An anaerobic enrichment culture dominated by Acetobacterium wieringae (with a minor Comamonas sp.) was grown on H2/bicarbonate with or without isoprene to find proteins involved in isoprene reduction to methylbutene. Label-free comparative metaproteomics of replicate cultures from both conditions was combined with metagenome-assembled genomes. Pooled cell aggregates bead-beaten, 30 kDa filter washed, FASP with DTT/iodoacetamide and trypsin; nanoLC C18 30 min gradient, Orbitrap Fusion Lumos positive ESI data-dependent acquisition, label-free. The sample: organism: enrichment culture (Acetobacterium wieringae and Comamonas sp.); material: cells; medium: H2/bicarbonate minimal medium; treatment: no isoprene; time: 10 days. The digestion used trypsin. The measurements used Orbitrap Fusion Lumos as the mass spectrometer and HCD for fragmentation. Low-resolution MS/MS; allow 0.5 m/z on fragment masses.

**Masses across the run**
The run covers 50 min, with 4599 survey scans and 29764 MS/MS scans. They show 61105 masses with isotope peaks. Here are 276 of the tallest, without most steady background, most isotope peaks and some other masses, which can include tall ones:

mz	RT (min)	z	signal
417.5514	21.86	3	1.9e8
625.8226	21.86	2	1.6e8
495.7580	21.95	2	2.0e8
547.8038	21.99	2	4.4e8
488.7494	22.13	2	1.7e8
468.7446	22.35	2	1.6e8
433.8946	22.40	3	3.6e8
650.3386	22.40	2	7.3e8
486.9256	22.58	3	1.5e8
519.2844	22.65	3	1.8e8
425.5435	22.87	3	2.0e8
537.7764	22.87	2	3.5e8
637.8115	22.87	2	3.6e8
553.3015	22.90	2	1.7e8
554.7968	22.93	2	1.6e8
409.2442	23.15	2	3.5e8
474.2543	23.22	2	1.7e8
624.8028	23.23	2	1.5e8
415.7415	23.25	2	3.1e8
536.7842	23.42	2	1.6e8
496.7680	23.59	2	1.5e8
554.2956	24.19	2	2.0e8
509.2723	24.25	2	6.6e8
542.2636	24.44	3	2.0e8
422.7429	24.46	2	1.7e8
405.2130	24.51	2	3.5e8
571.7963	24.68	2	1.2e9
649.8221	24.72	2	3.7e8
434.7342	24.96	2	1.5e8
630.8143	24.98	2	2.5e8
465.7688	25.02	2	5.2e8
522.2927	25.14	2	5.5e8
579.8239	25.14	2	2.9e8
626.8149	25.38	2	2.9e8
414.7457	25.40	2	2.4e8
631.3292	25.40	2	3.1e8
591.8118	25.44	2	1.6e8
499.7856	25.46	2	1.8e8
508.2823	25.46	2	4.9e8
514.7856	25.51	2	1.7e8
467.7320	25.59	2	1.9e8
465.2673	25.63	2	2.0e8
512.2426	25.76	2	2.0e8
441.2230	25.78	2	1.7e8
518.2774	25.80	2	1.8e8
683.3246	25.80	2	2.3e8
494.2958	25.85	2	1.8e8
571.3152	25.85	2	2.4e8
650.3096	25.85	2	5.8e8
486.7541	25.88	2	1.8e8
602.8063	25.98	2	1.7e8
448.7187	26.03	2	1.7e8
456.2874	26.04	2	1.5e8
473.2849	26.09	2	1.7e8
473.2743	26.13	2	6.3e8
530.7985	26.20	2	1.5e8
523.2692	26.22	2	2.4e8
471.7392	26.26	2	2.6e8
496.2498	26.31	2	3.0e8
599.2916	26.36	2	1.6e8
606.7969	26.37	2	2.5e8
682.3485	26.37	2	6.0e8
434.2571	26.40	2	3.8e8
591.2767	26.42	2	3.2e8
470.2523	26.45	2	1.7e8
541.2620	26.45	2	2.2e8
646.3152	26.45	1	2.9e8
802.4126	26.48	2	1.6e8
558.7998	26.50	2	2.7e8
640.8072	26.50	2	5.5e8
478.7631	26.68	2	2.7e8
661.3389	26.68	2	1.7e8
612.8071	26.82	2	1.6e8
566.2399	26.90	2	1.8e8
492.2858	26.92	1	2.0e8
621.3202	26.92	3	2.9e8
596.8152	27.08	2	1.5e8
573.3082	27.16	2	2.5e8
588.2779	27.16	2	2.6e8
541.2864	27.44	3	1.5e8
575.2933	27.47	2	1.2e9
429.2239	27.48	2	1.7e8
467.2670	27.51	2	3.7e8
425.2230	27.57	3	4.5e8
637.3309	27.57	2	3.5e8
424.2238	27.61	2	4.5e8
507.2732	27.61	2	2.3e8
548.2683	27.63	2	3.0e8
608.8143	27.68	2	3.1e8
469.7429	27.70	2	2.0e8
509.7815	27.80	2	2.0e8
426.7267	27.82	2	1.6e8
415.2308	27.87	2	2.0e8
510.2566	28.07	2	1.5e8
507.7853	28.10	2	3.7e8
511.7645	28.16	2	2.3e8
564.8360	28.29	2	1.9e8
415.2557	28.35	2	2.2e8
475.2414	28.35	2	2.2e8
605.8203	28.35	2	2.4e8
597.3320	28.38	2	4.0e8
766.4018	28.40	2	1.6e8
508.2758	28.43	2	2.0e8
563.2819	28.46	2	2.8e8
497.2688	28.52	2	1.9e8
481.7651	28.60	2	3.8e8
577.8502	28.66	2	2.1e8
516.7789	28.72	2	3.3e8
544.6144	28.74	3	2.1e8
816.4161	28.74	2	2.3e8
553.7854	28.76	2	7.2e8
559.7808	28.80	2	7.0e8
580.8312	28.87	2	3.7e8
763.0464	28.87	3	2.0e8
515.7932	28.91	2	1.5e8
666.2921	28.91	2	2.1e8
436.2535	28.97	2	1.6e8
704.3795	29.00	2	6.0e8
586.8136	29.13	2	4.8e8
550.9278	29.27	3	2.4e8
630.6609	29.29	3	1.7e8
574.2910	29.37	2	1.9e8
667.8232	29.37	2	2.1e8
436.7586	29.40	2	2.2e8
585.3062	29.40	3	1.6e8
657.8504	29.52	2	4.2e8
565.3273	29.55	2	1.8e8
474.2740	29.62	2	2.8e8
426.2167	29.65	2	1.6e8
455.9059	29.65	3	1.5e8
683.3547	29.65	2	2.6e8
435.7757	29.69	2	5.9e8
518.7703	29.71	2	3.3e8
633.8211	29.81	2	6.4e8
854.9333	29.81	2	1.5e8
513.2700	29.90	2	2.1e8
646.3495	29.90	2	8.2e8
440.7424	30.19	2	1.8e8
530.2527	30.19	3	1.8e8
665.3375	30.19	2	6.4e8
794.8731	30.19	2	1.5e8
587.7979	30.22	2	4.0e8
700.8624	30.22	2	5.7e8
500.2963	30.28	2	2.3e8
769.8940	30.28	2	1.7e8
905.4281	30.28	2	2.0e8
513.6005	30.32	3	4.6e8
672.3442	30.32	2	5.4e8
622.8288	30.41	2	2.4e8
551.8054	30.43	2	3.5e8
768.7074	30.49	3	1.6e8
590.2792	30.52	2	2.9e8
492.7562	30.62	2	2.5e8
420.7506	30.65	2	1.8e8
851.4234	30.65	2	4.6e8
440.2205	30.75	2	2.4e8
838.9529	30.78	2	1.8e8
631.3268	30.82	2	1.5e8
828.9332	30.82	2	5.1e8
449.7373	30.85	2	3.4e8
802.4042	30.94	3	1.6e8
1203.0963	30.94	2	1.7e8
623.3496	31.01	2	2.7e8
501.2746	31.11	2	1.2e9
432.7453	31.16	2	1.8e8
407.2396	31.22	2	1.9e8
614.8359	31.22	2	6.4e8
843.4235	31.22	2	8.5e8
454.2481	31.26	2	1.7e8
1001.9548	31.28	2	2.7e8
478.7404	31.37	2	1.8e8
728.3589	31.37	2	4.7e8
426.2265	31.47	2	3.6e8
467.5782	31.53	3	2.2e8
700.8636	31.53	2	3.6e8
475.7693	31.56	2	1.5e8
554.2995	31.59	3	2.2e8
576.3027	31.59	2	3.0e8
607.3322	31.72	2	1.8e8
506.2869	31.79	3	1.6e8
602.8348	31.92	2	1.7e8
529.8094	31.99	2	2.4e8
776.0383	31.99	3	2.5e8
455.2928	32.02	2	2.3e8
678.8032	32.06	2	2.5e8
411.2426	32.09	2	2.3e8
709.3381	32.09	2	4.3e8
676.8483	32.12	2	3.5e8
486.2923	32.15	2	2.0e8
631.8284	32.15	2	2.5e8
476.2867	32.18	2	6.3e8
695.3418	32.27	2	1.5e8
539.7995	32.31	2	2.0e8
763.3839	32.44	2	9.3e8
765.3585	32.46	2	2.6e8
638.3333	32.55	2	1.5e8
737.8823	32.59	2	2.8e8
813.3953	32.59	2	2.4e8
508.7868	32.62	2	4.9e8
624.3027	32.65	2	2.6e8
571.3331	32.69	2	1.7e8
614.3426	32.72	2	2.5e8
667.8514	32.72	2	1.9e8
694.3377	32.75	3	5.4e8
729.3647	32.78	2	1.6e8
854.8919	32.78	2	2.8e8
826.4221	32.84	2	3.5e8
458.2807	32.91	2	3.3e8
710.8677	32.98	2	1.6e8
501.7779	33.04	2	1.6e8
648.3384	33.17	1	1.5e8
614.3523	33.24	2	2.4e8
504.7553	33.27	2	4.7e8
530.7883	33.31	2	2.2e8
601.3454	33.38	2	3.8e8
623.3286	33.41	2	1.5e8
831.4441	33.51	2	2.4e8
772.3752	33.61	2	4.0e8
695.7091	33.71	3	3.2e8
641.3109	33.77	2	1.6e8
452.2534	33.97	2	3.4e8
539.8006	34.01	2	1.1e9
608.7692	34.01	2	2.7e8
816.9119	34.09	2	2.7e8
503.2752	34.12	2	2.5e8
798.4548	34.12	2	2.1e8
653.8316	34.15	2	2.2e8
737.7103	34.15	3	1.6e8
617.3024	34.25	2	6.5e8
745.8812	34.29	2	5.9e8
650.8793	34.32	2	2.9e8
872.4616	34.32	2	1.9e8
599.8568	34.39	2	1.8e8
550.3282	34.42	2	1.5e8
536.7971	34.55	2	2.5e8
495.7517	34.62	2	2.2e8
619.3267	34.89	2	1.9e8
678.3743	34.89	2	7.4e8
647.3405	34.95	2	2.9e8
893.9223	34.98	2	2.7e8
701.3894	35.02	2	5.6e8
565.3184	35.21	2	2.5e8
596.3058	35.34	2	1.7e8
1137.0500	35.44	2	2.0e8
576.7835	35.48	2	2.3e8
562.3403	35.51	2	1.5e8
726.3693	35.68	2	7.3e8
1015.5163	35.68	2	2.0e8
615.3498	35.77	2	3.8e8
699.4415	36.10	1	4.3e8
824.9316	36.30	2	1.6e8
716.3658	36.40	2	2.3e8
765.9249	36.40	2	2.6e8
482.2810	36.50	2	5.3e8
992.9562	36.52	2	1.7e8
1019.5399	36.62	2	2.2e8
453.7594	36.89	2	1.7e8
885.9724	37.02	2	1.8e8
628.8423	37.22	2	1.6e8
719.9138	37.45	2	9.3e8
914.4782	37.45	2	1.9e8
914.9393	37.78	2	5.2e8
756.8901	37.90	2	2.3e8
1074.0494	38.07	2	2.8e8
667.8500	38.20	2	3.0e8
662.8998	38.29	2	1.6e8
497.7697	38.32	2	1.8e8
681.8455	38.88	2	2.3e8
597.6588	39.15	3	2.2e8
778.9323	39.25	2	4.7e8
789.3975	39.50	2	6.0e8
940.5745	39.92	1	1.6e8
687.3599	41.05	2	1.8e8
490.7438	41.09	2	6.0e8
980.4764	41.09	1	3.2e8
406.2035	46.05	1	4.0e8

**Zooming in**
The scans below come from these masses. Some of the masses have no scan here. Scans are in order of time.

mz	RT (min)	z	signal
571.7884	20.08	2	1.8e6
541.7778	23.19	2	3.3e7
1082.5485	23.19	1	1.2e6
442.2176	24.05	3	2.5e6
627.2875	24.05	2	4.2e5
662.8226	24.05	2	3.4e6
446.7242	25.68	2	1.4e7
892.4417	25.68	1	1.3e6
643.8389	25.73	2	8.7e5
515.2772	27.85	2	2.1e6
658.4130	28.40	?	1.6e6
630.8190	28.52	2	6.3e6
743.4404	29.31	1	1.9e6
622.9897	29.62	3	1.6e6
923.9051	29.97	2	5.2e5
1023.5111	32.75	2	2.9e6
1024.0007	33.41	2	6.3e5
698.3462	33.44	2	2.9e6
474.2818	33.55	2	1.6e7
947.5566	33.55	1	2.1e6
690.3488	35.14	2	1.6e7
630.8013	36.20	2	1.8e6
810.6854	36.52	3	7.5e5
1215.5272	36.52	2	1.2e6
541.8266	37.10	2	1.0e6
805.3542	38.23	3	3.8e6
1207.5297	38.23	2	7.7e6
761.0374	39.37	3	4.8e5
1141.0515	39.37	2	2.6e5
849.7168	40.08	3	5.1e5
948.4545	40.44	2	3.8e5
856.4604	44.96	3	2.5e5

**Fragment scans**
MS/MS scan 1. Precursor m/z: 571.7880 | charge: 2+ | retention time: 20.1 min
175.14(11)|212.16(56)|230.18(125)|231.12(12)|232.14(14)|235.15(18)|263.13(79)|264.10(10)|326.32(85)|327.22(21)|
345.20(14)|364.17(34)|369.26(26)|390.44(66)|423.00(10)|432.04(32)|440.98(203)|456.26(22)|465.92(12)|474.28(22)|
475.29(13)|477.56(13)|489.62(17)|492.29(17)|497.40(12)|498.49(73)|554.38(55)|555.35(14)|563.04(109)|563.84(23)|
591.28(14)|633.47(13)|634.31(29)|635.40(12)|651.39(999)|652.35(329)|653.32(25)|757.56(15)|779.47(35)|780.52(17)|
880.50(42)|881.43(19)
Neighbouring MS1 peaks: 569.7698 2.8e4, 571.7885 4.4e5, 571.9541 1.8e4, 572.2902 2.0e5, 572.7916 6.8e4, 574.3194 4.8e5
Peptide: FDTKPGQHGR
Probability correct: 99%
Also possible: none
Explained peaks: 175.14 -> y1, 232.14 -> y2, 263.13 -> b2, 326.32 -> y6(2+), 364.17 -> b3, 369.26 -> y3, 390.44 -> y7(2+), 440.98 -> y8(2+), 456.26 -> b8(2+), 474.28 -> b4-H2O, 498.49 -> y9(2+), 554.38 -> y5, 555.35 -> y5+i, 563.04 -> p-H2O(2+), 634.31 -> y6-NH3, 635.40 -> y6-NH3+i, 651.39 -> y6, 652.35 -> y6+i, 779.47 -> y7, 780.52 -> y7+i, 880.50 -> y8, 881.43 -> y8+i

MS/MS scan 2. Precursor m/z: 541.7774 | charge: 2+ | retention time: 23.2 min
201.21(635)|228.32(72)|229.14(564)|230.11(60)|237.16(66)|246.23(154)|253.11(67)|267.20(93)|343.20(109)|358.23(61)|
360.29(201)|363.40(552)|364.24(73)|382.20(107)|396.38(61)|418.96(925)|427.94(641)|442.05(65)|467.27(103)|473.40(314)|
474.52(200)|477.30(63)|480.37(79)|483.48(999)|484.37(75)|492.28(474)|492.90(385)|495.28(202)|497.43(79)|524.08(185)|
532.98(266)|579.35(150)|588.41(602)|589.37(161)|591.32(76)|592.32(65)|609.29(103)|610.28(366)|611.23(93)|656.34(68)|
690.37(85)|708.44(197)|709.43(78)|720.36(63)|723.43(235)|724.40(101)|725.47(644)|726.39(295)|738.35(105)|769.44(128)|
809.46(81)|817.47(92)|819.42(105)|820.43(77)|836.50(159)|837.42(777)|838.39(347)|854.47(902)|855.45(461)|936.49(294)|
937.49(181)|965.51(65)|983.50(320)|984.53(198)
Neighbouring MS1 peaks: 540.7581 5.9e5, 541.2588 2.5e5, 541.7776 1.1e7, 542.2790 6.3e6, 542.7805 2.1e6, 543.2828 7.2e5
Peptide: VEEHDINVK
Probability correct: 99%
Also possible: none
Explained peaks: 201.21 -> a2, 229.14 -> b2, 237.16 -> y4(2+), 246.23 -> y2, 343.20 -> y3-NH3, 358.23 -> b3, 360.29 -> y3, 363.40 -> y6(2+), 427.94 -> y7(2+), 467.27 -> a4, 473.40 -> y4, 477.30 -> b4-H2O, 492.28 -> y8(2+), 495.28 -> b4, 532.98 -> p-H2O(2+), 588.41 -> y5, 589.37 -> y5+i, 610.28 -> b5, 611.23 -> b5+i, 708.44 -> y6-NH3, 709.43 -> y6-NH3+i, 723.43 -> b6, 724.40 -> b6+i, 725.47 -> y6, 726.39 -> y6+i, 809.46 -> a7, 819.42 -> b7-H2O, 836.50 -> y7-H2O, 837.42 -> b7, 838.39 -> b7+i, 854.47 -> y7, 855.45 -> y7+i, 936.49 -> b8, 937.49 -> b8+i, 965.51 -> y8-H2O, 983.50 -> y8, 984.53 -> y8+i

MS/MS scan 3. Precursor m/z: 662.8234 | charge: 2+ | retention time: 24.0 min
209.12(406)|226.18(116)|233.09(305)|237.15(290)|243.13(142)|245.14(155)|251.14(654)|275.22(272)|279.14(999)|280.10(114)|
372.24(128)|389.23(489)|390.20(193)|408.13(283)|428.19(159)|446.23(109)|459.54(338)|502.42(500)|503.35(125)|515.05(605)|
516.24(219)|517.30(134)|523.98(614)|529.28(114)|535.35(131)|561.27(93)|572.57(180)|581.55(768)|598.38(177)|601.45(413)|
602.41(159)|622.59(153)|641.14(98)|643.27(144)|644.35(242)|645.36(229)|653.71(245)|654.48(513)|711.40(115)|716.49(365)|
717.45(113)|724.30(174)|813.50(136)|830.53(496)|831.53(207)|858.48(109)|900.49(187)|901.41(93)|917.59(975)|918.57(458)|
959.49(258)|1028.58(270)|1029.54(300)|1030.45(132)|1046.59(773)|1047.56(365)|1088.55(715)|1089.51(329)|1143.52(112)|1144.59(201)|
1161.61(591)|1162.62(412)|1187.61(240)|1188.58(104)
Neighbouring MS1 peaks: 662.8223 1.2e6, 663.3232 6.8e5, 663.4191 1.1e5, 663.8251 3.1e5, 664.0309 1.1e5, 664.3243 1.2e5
Peptide: YDESNDVLNKK
Probability correct: 99%
Also possible: none
Explained peaks: 251.14 -> a2, 275.22 -> y2, 279.14 -> b2, 372.24 -> y3-NH3, 389.23 -> y3, 408.13 -> b3, 459.54 -> y8(2+), 502.42 -> y4, 503.35 -> y4+i, 523.98 -> y9(2+), 581.55 -> y10(2+), 601.45 -> y5, 602.41 -> y5+i, 653.71 -> p-H2O(2+), 716.49 -> y6, 717.45 -> y6+i, 724.30 -> b6, 813.50 -> y7-NH3, 830.53 -> y7, 831.53 -> y7+i, 900.49 -> y8-NH3, 901.41 -> y8-NH3+i, 917.59 -> y8, 918.57 -> y8+i, 1028.58 -> y9-H2O, 1046.59 -> y9, 1047.56 -> y9+i, 1144.59 -> y10-NH3, 1161.61 -> y10, 1162.62 -> y10+i

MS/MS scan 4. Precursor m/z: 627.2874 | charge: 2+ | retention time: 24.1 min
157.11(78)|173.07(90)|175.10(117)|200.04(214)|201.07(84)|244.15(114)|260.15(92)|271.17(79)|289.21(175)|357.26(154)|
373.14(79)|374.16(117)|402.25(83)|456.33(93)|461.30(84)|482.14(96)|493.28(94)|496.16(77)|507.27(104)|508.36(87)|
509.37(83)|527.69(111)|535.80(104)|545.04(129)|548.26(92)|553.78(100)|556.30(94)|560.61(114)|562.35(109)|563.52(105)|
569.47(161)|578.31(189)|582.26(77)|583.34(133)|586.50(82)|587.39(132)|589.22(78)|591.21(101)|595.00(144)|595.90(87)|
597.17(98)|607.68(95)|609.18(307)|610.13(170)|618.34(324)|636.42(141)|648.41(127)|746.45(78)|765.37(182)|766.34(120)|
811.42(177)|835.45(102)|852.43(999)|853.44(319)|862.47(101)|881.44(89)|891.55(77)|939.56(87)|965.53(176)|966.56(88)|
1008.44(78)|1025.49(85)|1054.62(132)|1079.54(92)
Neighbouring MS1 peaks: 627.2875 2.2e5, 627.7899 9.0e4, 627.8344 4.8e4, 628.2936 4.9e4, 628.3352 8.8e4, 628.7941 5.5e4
Peptide: SSNISEETMQK
Probability correct: 99%
Also possible: none
Explained peaks: 157.11 -> b2-H2O, 175.10 -> b2, 271.17 -> b3-H2O, 289.21 -> b3, 374.16 -> a4 or y6-H2O(2+), 402.25 -> b4, 461.30 -> a5, 507.27 -> y4, 636.42 -> y5, 765.37 -> y6, 835.45 -> y7-NH3, 852.43 -> y7, 853.44 -> y7+i, 965.53 -> y8, 966.56 -> y8+i, 1079.54 -> y9

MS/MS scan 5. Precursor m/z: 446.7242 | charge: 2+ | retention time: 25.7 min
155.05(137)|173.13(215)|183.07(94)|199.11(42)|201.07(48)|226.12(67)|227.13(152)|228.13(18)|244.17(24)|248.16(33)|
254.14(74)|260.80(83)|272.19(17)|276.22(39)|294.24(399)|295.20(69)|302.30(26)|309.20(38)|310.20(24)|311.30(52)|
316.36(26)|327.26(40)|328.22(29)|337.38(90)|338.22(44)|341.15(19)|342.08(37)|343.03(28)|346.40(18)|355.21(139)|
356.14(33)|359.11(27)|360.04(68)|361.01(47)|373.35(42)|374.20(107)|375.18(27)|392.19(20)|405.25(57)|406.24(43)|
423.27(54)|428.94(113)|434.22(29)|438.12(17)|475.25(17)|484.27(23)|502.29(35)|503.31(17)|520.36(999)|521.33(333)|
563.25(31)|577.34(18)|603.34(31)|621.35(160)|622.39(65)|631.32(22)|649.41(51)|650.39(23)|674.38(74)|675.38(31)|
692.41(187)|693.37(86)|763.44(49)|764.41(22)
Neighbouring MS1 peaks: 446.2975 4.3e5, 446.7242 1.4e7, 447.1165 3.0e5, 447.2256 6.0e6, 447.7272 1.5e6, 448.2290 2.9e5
Peptide: EAATPEFK
Probability correct: 99%
Also possible: none
Explained peaks: 173.13 -> a2, 183.07 -> b2-H2O, 201.07 -> b2, 244.17 -> a3, 254.14 -> b3-H2O, 260.80 -> y4(2+), 272.19 -> b3, 276.22 -> y2-H2O, 294.24 -> y2, 355.21 -> b4-H2O, 356.14 -> b4-H2O+i, 405.25 -> y3-H2O, 423.27 -> y3, 502.29 -> y4-H2O, 520.36 -> y4, 521.33 -> y4+i, 603.34 -> y5-H2O, 621.35 -> y5, 622.39 -> y5+i, 674.38 -> y6-H2O, 692.41 -> y6, 693.37 -> y6+i, 763.44 -> y7, 764.41 -> y7+i

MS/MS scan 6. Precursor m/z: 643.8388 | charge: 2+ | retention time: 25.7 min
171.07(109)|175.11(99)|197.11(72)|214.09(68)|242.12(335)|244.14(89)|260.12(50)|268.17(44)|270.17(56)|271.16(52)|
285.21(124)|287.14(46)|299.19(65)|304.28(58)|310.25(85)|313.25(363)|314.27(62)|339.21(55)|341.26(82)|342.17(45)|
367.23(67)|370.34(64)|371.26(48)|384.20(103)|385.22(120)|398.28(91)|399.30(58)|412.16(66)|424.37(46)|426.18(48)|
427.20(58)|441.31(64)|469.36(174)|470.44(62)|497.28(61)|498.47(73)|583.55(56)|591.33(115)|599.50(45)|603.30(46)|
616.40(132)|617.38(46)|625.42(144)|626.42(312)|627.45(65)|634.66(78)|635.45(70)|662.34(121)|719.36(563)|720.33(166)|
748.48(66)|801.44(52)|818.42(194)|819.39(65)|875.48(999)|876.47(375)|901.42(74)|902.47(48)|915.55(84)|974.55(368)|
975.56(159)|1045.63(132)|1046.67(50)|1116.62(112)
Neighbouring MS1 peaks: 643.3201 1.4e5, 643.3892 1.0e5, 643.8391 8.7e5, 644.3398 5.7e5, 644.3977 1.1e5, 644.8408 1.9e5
Peptide: VAAAVGVGAGTEER
Probability correct: 99%
Also possible: none
Explained peaks: 171.07 -> b2, 175.11 -> y1, 242.12 -> b3, 285.21 -> a4, 287.14 -> y2-NH3, 304.28 -> y2, 313.25 -> b4, 441.31 -> a6, 469.36 -> b6, 470.44 -> b6+i, 591.33 -> y5, 625.42 -> b8, 662.34 -> y6, 719.36 -> y7, 720.33 -> y7+i, 801.44 -> y8-NH3, 818.42 -> y8, 819.39 -> y8+i, 875.48 -> y9, 876.47 -> y9+i, 974.55 -> y10, 975.56 -> y10+i, 1045.63 -> y11, 1046.67 -> y11+i, 1116.62 -> y12

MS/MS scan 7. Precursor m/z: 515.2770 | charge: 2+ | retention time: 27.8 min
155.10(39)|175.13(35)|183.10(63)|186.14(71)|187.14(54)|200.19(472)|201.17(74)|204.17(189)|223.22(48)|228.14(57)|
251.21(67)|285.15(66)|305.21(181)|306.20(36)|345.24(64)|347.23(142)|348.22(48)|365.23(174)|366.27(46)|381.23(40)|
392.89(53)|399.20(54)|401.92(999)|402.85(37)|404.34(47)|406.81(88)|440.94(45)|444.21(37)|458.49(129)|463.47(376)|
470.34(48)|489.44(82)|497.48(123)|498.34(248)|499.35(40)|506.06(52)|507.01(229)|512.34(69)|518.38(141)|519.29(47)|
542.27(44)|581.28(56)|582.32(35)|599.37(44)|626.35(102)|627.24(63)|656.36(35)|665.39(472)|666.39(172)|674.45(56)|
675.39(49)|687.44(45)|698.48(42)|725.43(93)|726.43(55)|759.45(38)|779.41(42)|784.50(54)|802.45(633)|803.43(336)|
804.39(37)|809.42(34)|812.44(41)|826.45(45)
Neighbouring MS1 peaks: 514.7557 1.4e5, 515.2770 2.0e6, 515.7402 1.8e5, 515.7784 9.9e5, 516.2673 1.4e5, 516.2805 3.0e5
Peptide: NIHFNVTGK
Probability correct: 99%
Also possible: none
Explained peaks: 186.14 -> y2-H2O, 200.19 -> a2, 204.17 -> y2, 228.14 -> b2, 305.21 -> y3, 347.23 -> b3-H2O, 365.23 -> b3, 366.27 -> b3+i, 401.92 -> y7(2+), 404.34 -> y4, 458.49 -> y8(2+), 512.34 -> b4, 518.38 -> y5, 519.29 -> y5+i, 626.35 -> b5, 665.39 -> y6, 666.39 -> y6+i, 725.43 -> b6, 726.43 -> b6+i, 784.50 -> y7-H2O, 802.45 -> y7, 803.43 -> y7+i, 809.42 -> b7-NH3, 826.45 -> b7

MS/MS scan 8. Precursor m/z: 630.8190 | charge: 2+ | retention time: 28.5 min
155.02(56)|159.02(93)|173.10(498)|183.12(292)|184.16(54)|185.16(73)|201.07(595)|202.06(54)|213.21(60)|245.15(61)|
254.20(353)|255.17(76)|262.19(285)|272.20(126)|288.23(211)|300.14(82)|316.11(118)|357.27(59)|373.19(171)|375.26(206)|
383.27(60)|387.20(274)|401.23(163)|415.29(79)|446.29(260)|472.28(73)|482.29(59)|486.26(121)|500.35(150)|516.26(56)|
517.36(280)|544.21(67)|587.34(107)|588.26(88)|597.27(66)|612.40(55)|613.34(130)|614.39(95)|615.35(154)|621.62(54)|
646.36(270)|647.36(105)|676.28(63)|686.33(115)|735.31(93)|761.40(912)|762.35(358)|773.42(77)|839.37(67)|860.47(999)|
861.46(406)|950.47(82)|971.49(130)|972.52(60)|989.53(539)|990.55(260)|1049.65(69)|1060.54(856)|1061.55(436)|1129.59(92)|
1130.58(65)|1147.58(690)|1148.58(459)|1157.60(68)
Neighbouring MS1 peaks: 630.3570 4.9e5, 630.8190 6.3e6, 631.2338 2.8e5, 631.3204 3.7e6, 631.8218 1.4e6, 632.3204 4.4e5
Peptide: LSAEVDEAAIDK
Probability correct: 99%
Also possible: none
Explained peaks: 173.10 -> a2, 183.12 -> b2-H2O, 201.07 -> b2, 245.15 -> y2-NH3, 254.20 -> b3-H2O, 262.19 -> y2, 272.20 -> b3, 357.27 -> y3-H2O, 373.19 -> a4, 375.26 -> y3, 383.27 -> b4-H2O, 401.23 -> b4, 446.29 -> y4, 472.28 -> a5, 482.29 -> b5-H2O, 486.26 -> y9-H2O(2+), 500.35 -> b5, 517.36 -> y5, 587.34 -> a6, 597.27 -> b6-H2O, 615.35 -> b6, 646.36 -> y6, 647.36 -> y6+i, 761.40 -> y7, 762.35 -> y7+i, 860.47 -> y8, 861.46 -> y8+i, 971.49 -> y9-H2O or a10, 989.53 -> y9, 990.55 -> y9+i, 1060.54 -> y10, 1061.55 -> y10+i, 1129.59 -> y11-H2O, 1147.58 -> y11, 1148.58 -> y11+i

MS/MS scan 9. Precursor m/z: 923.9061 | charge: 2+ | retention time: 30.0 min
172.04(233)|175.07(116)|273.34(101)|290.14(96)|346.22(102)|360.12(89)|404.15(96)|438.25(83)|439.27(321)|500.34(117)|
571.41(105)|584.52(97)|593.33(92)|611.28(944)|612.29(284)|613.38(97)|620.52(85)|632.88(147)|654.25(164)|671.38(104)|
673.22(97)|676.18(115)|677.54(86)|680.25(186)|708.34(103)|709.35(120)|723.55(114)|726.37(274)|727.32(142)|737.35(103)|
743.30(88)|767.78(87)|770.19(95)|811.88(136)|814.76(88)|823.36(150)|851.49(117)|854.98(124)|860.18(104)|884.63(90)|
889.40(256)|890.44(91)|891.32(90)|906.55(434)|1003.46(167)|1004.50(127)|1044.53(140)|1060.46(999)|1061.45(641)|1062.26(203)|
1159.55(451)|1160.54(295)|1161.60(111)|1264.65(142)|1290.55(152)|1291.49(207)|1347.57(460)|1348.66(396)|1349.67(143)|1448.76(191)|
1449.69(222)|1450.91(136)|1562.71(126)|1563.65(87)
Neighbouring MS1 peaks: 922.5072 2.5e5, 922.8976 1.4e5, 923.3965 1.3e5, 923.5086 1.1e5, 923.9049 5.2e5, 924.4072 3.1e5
Peptide: GNLNTGMVGNYN(deam)GDYTR
Probability correct: 98%
Also possible: none
Explained peaks: 172.04 -> b2, 175.07 -> y1, 439.27 -> y3, 500.34 -> b5, 593.33 -> y5-H2O, 611.28 -> y5, 612.29 -> y5+i, 671.38 -> b7-NH3, 708.34 -> y6-H2O, 709.35 -> y6-NH3, 726.37 -> y6, 727.32 -> y6+i, 889.40 -> y7, 890.44 -> y7+i, 1003.46 -> y8, 1004.50 -> y8+i, 1060.46 -> y9, 1061.45 -> y9+i, 1159.55 -> y10, 1160.54 -> y10+i, 1290.55 -> y11, 1347.57 -> y12, 1348.66 -> y12+i, 1448.76 -> y13, 1562.71 -> y14, 1563.65 -> y14+i

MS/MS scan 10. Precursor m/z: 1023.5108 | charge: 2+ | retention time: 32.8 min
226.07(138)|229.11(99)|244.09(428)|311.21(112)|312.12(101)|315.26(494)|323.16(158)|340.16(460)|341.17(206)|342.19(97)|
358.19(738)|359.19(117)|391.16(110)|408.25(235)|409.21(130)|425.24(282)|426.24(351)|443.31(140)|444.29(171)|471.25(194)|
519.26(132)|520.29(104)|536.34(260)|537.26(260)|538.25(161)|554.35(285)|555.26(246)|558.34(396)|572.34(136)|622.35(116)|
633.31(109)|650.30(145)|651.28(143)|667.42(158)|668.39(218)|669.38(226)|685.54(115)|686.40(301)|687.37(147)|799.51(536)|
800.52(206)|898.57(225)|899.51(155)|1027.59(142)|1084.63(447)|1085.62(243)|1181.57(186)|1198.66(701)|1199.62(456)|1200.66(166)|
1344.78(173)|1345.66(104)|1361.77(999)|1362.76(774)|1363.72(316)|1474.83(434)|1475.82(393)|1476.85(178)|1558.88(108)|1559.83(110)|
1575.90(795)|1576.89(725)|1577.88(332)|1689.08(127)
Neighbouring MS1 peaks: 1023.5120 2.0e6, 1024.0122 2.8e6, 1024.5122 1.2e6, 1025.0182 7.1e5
Peptide: ENNITLYNGEVLQNEPAK
Probability correct: 99%
Also possible: none
Explained peaks: 226.07 -> b2-H2O, 244.09 -> b2, 315.26 -> y3, 340.16 -> b3-H2O, 358.19 -> b3, 359.19 -> b3+i, 443.31 -> a4, 444.29 -> y4, 471.25 -> b4, 554.35 -> b5-H2O, 558.34 -> y5, 572.34 -> b5, 667.42 -> b6-H2O, 668.39 -> b6-NH3 or y6-H2O, 669.38 -> y6-NH3, 685.54 -> b6, 686.40 -> y6, 687.37 -> y6+i, 799.51 -> y7, 800.52 -> y7+i, 898.57 -> y8, 899.51 -> y8+i, 1027.59 -> y9, 1084.63 -> y10, 1085.62 -> y10+i, 1181.57 -> y11-NH3, 1198.66 -> y11, 1199.62 -> y11+i, 1344.78 -> y12-NH3, 1345.66 -> y12-NH3+i, 1361.77 -> y12, 1362.76 -> y12+i, 1474.83 -> y13, 1475.82 -> y13+i, 1558.88 -> y14-NH3, 1559.83 -> y14-NH3+i, 1575.90 -> y14, 1576.89 -> y14+i, 1689.08 -> y15

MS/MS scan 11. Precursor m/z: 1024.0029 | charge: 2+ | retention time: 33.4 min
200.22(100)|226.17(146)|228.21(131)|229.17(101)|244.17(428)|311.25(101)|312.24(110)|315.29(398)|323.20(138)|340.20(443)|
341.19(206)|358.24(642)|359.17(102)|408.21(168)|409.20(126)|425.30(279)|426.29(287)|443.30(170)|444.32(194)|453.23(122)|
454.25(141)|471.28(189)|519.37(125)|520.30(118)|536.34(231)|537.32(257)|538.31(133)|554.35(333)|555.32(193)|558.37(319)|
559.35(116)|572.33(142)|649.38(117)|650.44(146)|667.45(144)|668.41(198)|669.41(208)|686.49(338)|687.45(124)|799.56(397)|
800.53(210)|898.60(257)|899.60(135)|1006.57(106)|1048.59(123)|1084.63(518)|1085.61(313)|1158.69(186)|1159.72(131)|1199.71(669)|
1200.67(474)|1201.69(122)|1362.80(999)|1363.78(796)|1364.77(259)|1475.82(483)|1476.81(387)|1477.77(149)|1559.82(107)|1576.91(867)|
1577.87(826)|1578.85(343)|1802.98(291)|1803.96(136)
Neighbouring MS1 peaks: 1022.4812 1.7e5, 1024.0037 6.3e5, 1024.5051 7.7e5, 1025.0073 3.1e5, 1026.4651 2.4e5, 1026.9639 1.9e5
Relative to scan 10, this peptide measures about 0.98 Da heavier. The peaks in common include scan 10's b5, y3, y4, y5, y6, y7, y8 and y10.
Peptide: ENNITLYN(deam)GEVLQNEPAK
Probability correct: 95%
Also possible: none
Explained peaks: 200.22 -> y2-H2O, 226.17 -> b2-H2O, 244.17 -> b2, 315.29 -> y3, 340.20 -> b3-H2O, 358.24 -> b3, 359.17 -> b3+i, 426.29 -> y4-H2O, 443.30 -> a4, 444.32 -> y4, 453.23 -> b4-H2O, 454.25 -> b4-NH3, 471.28 -> b4, 554.35 -> b5-H2O, 558.37 -> y5, 559.35 -> y5+i, 572.33 -> b5, 667.45 -> b6-H2O, 668.41 -> b6-NH3 or y6-H2O, 669.41 -> y6-NH3, 686.49 -> y6, 687.45 -> y6+i, 799.56 -> y7, 800.53 -> y7+i, 898.60 -> y8, 899.60 -> y8+i, 1084.63 -> y10, 1085.61 -> y10+i, 1199.71 -> y11, 1200.67 -> y11+i, 1362.80 -> y12, 1363.78 -> y12+i, 1475.82 -> y13, 1476.81 -> y13+i, 1559.82 -> y14-NH3, 1576.91 -> y14, 1577.87 -> y14+i, 1803.96 -> y16

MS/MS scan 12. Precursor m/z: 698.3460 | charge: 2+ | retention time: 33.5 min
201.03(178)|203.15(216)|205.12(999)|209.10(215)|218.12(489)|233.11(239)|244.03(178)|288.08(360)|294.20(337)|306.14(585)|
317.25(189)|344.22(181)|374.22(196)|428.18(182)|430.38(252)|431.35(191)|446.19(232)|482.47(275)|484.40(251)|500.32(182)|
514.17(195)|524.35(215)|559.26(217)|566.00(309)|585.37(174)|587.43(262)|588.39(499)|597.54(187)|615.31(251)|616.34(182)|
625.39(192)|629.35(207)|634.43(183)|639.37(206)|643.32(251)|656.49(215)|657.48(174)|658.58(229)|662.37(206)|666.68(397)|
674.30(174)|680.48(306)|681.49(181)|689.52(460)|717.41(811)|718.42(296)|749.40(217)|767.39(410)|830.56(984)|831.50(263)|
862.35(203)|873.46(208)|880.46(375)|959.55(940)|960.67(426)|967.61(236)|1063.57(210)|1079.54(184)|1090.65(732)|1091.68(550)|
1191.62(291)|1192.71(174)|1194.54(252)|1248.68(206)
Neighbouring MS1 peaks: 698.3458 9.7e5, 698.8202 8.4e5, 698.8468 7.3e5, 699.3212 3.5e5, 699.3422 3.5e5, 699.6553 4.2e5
Peptide: M(ox)GTMEIESALVAK
Probability correct: 99%
Also possible: none
Explained peaks: 205.12 -> b2, 218.12 -> y2, 288.08 -> b3-H2O, 306.14 -> b3, 317.25 -> y3, 430.38 -> y4, 588.39 -> y6, 689.52 -> p-H2O(2+), 717.41 -> y7, 718.42 -> y7+i, 830.56 -> y8, 831.50 -> y8+i, 959.55 -> y9, 960.67 -> y9+i, 1079.54 -> b10, 1090.65 -> y10, 1091.68 -> y10+i, 1191.62 -> y11, 1192.71 -> y11+i, 1248.68 -> y12

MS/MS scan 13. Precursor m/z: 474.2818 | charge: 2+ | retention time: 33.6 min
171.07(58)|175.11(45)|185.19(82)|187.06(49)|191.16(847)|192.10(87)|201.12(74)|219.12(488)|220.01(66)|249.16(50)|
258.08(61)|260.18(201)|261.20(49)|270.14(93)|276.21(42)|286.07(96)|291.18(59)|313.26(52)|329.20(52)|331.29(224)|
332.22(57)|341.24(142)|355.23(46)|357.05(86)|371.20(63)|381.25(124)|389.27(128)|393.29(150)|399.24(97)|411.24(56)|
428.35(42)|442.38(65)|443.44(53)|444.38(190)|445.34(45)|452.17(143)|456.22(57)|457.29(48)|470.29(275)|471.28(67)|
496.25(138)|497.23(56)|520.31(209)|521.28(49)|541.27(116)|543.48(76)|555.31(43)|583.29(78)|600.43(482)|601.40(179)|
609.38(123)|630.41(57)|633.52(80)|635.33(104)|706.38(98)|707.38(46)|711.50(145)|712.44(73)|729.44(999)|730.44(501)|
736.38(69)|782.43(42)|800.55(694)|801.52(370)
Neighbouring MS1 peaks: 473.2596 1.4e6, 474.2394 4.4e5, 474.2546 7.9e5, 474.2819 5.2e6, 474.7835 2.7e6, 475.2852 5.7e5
Peptide: FAEGVLAIK
Probability correct: 99%
Also possible: none
Explained peaks: 191.16 -> a2, 201.12 -> b2-H2O, 219.12 -> b2, 260.18 -> y2, 313.26 -> y3-H2O, 331.29 -> y3, 444.38 -> y4, 445.34 -> y4+i, 543.48 -> y5, 600.43 -> y6, 601.40 -> y6+i, 711.50 -> y7-H2O, 729.44 -> y7, 730.44 -> y7+i, 782.43 -> y8-H2O, 800.55 -> y8

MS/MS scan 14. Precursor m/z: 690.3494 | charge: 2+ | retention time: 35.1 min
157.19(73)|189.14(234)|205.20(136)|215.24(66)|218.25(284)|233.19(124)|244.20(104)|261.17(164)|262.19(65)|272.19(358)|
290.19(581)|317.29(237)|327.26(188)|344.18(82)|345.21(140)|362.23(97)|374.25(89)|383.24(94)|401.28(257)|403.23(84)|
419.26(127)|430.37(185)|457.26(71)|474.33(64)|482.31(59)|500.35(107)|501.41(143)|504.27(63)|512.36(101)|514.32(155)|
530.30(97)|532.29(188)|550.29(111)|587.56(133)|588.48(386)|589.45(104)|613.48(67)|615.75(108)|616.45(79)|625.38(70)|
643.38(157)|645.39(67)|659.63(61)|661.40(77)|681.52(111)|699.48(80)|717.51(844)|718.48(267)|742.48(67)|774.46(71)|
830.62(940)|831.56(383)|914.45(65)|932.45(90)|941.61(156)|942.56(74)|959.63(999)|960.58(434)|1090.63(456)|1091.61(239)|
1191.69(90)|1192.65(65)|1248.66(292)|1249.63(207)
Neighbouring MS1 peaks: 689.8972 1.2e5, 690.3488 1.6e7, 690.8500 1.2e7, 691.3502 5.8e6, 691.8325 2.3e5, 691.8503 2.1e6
Against scan 12, this peptide measures about 15.99 Da lighter. Recurring here: that scan's y4, y6, y7, y8, y9, y10, y11 and y12. Moved by the same mass: that scan's b2 to 189.14, b3 to 290.19.
Peptide: MGTMEIESALVAK
Probability correct: 99%
Also possible: none
Explained peaks: 189.14 -> b2, 218.25 -> y2, 272.19 -> b3-H2O, 290.19 -> b3, 317.29 -> y3, 403.23 -> b4-H2O, 430.37 -> y4, 501.41 -> y5, 532.29 -> b5-H2O, 550.29 -> b5, 587.56 -> y11-H2O(2+), 588.48 -> y6, 589.45 -> y6+i, 645.39 -> b6-H2O, 681.52 -> p-H2O(2+), 699.48 -> y7-H2O, 717.51 -> y7, 718.48 -> y7+i, 774.46 -> b7-H2O, 830.62 -> y8, 831.56 -> y8+i, 932.45 -> b9-H2O, 941.61 -> y9-H2O, 959.63 -> y9, 960.58 -> y9+i, 1090.63 -> y10, 1091.61 -> y10+i, 1191.69 -> y11, 1192.65 -> y11+i, 1248.66 -> y12, 1249.63 -> y12+i

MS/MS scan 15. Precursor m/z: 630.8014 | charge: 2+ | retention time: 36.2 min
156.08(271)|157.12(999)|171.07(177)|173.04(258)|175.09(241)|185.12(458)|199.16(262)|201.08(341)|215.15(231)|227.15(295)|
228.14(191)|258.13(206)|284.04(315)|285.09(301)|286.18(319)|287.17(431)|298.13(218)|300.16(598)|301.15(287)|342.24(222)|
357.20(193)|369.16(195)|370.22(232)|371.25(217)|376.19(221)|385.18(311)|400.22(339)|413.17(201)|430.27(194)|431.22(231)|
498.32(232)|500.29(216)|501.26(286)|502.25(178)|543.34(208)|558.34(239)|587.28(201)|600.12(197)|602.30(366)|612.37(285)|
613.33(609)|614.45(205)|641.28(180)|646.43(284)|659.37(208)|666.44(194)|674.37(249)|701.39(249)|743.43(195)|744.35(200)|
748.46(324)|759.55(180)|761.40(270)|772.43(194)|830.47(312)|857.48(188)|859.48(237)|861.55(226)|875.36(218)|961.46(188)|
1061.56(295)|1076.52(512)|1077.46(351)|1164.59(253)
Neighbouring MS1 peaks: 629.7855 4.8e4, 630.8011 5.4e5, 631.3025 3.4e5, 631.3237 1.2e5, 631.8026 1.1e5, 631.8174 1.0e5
Peptide: AIDMEVTTLMH
Probability correct: 99%
Also possible: none
Explained peaks: 156.08 -> y1, 157.12 -> a2, 185.12 -> b2, 287.17 -> y2, 300.16 -> b3, 400.22 -> y3, 413.17 -> b4-H2O, 431.22 -> b4, 501.26 -> y4, 602.30 -> y5, 641.28 -> b6-H2O, 659.37 -> b6, 701.39 -> y6, 830.47 -> y7, 861.55 -> b8, 961.46 -> y8, 1076.52 -> y9, 1077.46 -> y9+i

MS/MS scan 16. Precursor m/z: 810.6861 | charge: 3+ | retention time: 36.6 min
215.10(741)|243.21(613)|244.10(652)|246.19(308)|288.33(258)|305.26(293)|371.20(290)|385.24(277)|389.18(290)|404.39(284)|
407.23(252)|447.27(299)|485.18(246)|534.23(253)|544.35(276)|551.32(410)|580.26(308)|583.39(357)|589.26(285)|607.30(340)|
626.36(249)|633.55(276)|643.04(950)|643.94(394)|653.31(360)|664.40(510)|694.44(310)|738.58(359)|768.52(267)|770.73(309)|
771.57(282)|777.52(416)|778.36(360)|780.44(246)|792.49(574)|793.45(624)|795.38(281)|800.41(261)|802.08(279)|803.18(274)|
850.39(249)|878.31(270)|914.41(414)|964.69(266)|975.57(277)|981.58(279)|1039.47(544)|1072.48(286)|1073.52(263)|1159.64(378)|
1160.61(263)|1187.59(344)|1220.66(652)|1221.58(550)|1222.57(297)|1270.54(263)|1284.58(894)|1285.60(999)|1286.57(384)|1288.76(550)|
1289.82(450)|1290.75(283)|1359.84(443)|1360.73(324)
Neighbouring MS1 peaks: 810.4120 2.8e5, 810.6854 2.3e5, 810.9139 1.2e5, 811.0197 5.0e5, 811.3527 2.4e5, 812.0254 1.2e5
Peptide: DQYGFTTVSFPDSANM(ox)YEDVK
Probability correct: 90%
Also possible: none
Explained peaks: 244.10 -> b2, 246.19 -> y2, 389.18 -> b3-H2O, 407.23 -> b3, 447.27 -> b4-NH3, 643.04 -> y11(2+), 653.31 -> y5, 795.38 -> b7-H2O, 800.41 -> y6, 914.41 -> y7, 981.58 -> b9-H2O, 1072.48 -> y9, 1187.59 -> y10, 1284.58 -> y11

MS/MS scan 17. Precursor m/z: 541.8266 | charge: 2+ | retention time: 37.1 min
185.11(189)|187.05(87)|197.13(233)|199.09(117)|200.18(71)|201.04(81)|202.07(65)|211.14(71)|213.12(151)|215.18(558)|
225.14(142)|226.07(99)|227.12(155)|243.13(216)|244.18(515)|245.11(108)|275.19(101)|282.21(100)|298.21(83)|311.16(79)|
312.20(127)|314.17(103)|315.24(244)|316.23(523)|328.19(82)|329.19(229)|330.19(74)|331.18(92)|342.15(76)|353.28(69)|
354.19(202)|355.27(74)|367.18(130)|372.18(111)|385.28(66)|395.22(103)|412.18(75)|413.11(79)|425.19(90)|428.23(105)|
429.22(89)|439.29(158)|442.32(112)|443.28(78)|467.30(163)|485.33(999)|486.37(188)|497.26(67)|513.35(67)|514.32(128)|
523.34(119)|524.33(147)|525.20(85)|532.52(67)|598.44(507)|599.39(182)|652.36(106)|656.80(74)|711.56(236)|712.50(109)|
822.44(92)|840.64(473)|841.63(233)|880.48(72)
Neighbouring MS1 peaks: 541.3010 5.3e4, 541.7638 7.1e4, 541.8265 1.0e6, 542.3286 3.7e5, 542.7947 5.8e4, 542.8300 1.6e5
Peptide: EIEILPLAGK
Probability correct: 99%
Also possible: none
Explained peaks: 215.18 -> a2, 225.14 -> b2-H2O, 243.13 -> b2, 275.19 -> y3, 354.19 -> b3-H2O, 372.18 -> b3, 467.30 -> b4-H2O, 485.33 -> y5 or b4, 598.44 -> y6, 599.39 -> y6+i, 711.56 -> y7, 712.50 -> y7+i, 840.64 -> y8, 841.63 -> y8+i

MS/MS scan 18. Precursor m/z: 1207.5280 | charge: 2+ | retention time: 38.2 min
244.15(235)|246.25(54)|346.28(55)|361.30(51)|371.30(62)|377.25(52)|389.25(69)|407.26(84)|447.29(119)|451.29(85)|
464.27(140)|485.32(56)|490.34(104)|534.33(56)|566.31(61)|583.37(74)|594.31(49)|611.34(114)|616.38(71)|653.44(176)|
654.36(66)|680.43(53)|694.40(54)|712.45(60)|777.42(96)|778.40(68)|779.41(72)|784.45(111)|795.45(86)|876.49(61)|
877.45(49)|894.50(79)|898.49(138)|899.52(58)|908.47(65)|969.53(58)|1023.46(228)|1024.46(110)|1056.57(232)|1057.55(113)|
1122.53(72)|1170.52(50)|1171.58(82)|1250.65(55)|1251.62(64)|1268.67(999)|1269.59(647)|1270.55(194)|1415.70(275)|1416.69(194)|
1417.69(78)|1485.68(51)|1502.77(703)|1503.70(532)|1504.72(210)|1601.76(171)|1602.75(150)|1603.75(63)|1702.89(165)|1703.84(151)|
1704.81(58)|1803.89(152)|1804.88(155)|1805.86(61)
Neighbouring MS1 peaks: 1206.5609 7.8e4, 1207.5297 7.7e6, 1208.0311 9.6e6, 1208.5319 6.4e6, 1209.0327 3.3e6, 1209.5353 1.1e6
Against scan 16, this peptide measures about 16.00 Da lighter. Shared peaks include scan 16's b2, b3, y2 and y5. Shifted by that mass: scan 16's y6 to 784.45, y7 to 898.49, y9 to 1056.57, y10 to 1171.58, y11 to 1268.67.
Peptide: DQYGFTTVSFPDSANMYEDVK
Probability correct: 99%
Also possible: none
Explained peaks: 244.15 -> b2, 246.25 -> y2, 361.30 -> y3, 389.25 -> b3-H2O, 407.26 -> b3, 447.29 -> b4-NH3, 464.27 -> b4, 490.34 -> y4, 583.37 -> a5, 594.31 -> b5-NH3, 611.34 -> b5, 653.44 -> y5, 654.36 -> y5+i, 694.40 -> b6-H2O, 712.45 -> b6, 784.45 -> y6, 795.45 -> b7-H2O, 894.50 -> b8-H2O, 898.49 -> y7, 899.52 -> y7+i, 969.53 -> y8, 1056.57 -> y9, 1057.55 -> y9+i, 1171.58 -> y10, 1250.65 -> y11-H2O, 1251.62 -> y11-NH3, 1268.67 -> y11, 1269.59 -> y11+i, 1415.70 -> y12, 1416.69 -> y12+i, 1485.68 -> y13-NH3, 1502.77 -> y13, 1503.70 -> y13+i, 1601.76 -> y14, 1602.75 -> y14+i, 1702.89 -> y15, 1703.84 -> y15+i, 1803.89 -> y16, 1804.88 -> y16+i

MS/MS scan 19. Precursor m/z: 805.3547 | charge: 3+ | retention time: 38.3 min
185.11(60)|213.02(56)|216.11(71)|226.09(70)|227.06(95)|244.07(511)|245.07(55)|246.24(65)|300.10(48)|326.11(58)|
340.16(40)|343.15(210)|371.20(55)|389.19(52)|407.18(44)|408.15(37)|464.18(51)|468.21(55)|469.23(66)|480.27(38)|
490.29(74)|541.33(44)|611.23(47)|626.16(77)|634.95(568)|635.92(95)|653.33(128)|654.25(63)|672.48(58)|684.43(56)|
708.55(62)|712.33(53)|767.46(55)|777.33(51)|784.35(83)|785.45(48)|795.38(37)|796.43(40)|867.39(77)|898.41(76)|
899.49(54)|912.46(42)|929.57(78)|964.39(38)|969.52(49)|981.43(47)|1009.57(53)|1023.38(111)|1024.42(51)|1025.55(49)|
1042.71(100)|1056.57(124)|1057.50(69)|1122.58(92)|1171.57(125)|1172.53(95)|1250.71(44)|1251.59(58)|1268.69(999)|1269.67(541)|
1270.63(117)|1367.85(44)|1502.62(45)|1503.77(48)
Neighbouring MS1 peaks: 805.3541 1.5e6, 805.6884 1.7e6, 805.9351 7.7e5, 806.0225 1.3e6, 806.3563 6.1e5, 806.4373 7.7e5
Same neutral mass as scan 18, at another charge and at about the same time. Shared peaks include that scan's y5, y6, y7, y8, y9, y10, y11 and y13.
Peptide: DQYGFTTVSFPDSANMYEDVK
Probability correct: 99%
Also possible: none
Explained peaks: 216.11 -> a2, 226.09 -> b2-H2O, 227.06 -> b2-NH3, 244.07 -> b2, 246.24 -> y2, 343.15 -> y3-H2O, 389.19 -> b3-H2O, 407.18 -> b3, 464.18 -> b4, 490.29 -> y4, 611.23 -> b5, 634.95 -> y11(2+), 653.33 -> y5, 654.25 -> y5+i, 708.55 -> y12(2+), 712.33 -> b6, 784.35 -> y6, 785.45 -> y6+i, 795.38 -> b7-H2O, 796.43 -> b7-NH3, 898.41 -> y7, 899.49 -> y7+i, 912.46 -> b8, 969.52 -> y8, 981.43 -> b9-H2O, 1056.57 -> y9, 1057.50 -> y9+i, 1171.57 -> y10, 1172.53 -> y10+i, 1251.59 -> y11-NH3, 1268.69 -> y11, 1269.67 -> y11+i, 1502.62 -> y13, 1503.77 -> y13+i

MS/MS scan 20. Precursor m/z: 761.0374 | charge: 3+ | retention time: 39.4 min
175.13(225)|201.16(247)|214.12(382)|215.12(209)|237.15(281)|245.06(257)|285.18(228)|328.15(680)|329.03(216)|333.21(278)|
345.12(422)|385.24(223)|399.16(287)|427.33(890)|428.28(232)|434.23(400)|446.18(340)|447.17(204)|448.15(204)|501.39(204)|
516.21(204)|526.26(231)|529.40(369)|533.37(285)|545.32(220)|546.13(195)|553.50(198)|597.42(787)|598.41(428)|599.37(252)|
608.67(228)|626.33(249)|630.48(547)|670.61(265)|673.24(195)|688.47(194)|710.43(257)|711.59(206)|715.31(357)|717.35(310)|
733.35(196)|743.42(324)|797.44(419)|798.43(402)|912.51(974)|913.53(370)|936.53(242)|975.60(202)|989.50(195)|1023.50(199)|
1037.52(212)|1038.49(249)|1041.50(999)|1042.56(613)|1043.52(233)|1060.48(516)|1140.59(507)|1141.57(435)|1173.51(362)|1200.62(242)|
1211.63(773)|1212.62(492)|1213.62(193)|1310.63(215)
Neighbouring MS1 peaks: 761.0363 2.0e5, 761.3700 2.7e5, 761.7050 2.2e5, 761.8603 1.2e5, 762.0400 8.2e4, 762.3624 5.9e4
Peptide: (carb)-VANVVTNDDVAVEDSLYTTGR
Probability correct: 85%
Also possible: none
Explained peaks: 175.13 -> y1, 214.12 -> b2, 328.15 -> b3, 333.21 -> y3, 427.33 -> b4, 428.28 -> b4+i, 434.23 -> y4, 526.26 -> b5, 597.42 -> y5, 710.43 -> y6, 797.44 -> y7, 912.51 -> y8, 913.53 -> y8+i, 1023.50 -> y9-H2O, 1041.50 -> y9, 1042.56 -> y9+i, 1140.59 -> y10, 1211.63 -> y11, 1212.62 -> y11+i, 1310.63 -> y12

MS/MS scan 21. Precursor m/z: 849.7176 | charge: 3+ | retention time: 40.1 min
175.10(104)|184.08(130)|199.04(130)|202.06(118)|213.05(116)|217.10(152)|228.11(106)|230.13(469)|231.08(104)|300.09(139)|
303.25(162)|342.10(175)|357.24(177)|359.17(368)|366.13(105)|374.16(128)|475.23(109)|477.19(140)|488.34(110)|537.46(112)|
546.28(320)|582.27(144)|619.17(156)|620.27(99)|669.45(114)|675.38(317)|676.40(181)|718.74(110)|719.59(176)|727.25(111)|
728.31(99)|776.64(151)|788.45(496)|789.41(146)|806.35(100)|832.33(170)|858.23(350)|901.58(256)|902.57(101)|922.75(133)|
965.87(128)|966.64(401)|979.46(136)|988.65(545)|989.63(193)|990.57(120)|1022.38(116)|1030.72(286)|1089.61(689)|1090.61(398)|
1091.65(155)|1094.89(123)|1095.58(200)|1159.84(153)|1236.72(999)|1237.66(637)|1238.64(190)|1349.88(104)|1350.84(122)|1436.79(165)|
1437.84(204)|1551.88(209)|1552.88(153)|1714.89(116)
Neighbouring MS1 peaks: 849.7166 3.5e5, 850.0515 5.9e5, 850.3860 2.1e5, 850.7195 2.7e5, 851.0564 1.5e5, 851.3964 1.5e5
Peptide: NDEEESEYDSIFTSLLENEKR
Probability correct: 99%
Also possible: none
Explained peaks: 175.10 -> y1, 202.06 -> a2, 213.05 -> b2-NH3, 230.13 -> b2, 303.25 -> y2, 342.10 -> b3-NH3, 359.17 -> b3, 488.34 -> b4, 546.28 -> y4, 619.17 -> y10(2+), 675.38 -> y5, 676.40 -> y5+i, 718.74 -> y12(2+), 776.64 -> y13(2+), 788.45 -> y6, 789.41 -> y6+i, 858.23 -> y14(2+), 901.58 -> y7, 902.57 -> y7+i, 922.75 -> y15(2+), 965.87 -> y16(2+), 979.46 -> b8-NH3, 988.65 -> y8, 989.63 -> y8+i, 1030.72 -> y17(2+), 1089.61 -> y9, 1090.61 -> y9+i, 1094.89 -> y18(2+), 1159.84 -> y19(2+), 1236.72 -> y10, 1237.66 -> y10+i, 1349.88 -> y11, 1436.79 -> y12, 1551.88 -> y13, 1552.88 -> y13+i, 1714.89 -> y14

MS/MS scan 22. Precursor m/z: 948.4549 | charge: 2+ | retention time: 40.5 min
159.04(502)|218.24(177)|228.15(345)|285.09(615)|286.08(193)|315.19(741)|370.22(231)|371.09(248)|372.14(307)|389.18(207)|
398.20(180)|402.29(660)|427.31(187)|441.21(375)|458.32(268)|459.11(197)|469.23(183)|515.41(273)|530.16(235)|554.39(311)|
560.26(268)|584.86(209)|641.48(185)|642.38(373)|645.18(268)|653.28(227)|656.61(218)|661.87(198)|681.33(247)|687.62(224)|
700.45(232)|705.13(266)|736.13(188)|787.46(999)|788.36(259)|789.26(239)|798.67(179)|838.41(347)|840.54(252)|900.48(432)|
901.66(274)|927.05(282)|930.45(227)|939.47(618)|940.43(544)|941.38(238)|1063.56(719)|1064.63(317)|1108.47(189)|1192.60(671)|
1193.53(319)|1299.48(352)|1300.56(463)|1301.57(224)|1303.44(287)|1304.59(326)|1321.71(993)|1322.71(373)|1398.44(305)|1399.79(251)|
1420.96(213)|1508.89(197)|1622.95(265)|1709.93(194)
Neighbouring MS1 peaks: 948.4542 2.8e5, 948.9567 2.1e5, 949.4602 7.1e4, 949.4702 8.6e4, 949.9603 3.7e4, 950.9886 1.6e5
Peptide: WSDSVEEYLSNALSPAK
Probability correct: 99%
Also possible: none
Explained peaks: 218.24 -> y2, 315.19 -> y3, 371.09 -> b3-H2O, 389.18 -> b3, 402.29 -> y4, 515.41 -> y5, 700.45 -> y7, 787.46 -> y8, 788.36 -> y8+i, 900.48 -> y9, 901.66 -> y9+i, 939.47 -> p-H2O(2+), 1063.56 -> y10, 1064.63 -> y10+i, 1192.60 -> y11, 1193.53 -> y11+i, 1304.59 -> y12-NH3, 1321.71 -> y12, 1322.71 -> y12+i, 1622.95 -> y15, 1709.93 -> y16

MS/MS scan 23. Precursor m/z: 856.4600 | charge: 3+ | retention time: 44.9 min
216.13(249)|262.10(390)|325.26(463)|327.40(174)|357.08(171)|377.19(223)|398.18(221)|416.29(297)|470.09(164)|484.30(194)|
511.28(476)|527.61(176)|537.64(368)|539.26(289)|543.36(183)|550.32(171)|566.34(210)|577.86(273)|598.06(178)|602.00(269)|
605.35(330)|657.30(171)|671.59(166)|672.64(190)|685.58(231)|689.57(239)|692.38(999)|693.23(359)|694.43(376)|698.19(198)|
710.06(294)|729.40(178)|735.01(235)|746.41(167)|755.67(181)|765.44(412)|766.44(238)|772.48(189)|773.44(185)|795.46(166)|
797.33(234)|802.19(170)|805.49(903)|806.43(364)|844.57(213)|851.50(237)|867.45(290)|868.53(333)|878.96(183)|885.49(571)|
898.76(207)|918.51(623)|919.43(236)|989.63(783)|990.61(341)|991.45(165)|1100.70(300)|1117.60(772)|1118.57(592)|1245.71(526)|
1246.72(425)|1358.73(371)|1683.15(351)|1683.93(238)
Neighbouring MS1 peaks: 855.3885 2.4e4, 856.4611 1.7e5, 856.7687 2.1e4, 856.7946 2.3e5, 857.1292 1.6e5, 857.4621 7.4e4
Peptide: TNVTIDQIPVQLQQALISVEDSR
Probability correct: 99%
Also possible: none
Explained peaks: 216.13 -> b2, 262.10 -> y2, 377.19 -> y3, 398.18 -> b4-H2O, 416.29 -> b4, 605.35 -> y5, 692.38 -> y6, 693.23 -> y6+i, 735.01 -> y13-H2O(2+), 772.48 -> b7, 805.49 -> y7, 806.43 -> y7+i, 867.45 -> b8-H2O, 868.53 -> b8-NH3, 885.49 -> b8, 898.76 -> y16(2+), 918.51 -> y8, 919.43 -> y8+i, 989.63 -> y9, 990.61 -> y9+i, 1117.60 -> y10, 1118.57 -> y10+i, 1245.71 -> y11, 1246.72 -> y11+i, 1358.73 -> y12, 1683.15 -> y15

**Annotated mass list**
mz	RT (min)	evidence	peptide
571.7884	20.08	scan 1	FDTKPGQHGR
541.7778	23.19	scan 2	VEEHDINVK
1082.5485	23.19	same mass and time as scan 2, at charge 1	VEEHDINVK
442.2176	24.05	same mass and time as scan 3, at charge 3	YDESNDVLNKK
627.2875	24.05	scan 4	SSNISEETMQK
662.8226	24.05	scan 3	YDESNDVLNKK
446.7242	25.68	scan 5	EAATPEFK
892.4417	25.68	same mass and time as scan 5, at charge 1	EAATPEFK
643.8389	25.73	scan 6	VAAAVGVGAGTEER
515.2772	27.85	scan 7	NIHFNVTGK
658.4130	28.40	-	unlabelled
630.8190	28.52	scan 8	LSAEVDEAAIDK
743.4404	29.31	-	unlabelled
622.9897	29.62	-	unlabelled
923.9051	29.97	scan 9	GNLNTGMVGNYN(deam)GDYTR
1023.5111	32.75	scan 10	ENNITLYNGEVLQNEPAK
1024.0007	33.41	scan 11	ENNITLYN(deam)GEVLQNEPAK
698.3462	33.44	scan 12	M(ox)GTMEIESALVAK
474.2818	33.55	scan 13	FAEGVLAIK
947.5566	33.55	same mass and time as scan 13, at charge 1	FAEGVLAIK
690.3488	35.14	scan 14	MGTMEIESALVAK
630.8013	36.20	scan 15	AIDMEVTTLMH
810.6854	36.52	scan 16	DQYGFTTVSFPDSANM(ox)YEDVK
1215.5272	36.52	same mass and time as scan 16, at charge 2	DQYGFTTVSFPDSANM(ox)YEDVK
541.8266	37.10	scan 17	EIEILPLAGK
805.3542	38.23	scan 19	DQYGFTTVSFPDSANMYEDVK
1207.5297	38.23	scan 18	DQYGFTTVSFPDSANMYEDVK
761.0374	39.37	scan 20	(carb)-VANVVTNDDVAVEDSLYTTGR
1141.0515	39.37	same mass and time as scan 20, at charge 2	(carb)-VANVVTNDDVAVEDSLYTTGR
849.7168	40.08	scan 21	NDEEESEYDSIFTSLLENEKR
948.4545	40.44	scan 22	WSDSVEEYLSNALSPAK
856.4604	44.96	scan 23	TNVTIDQIPVQLQQALISVEDSR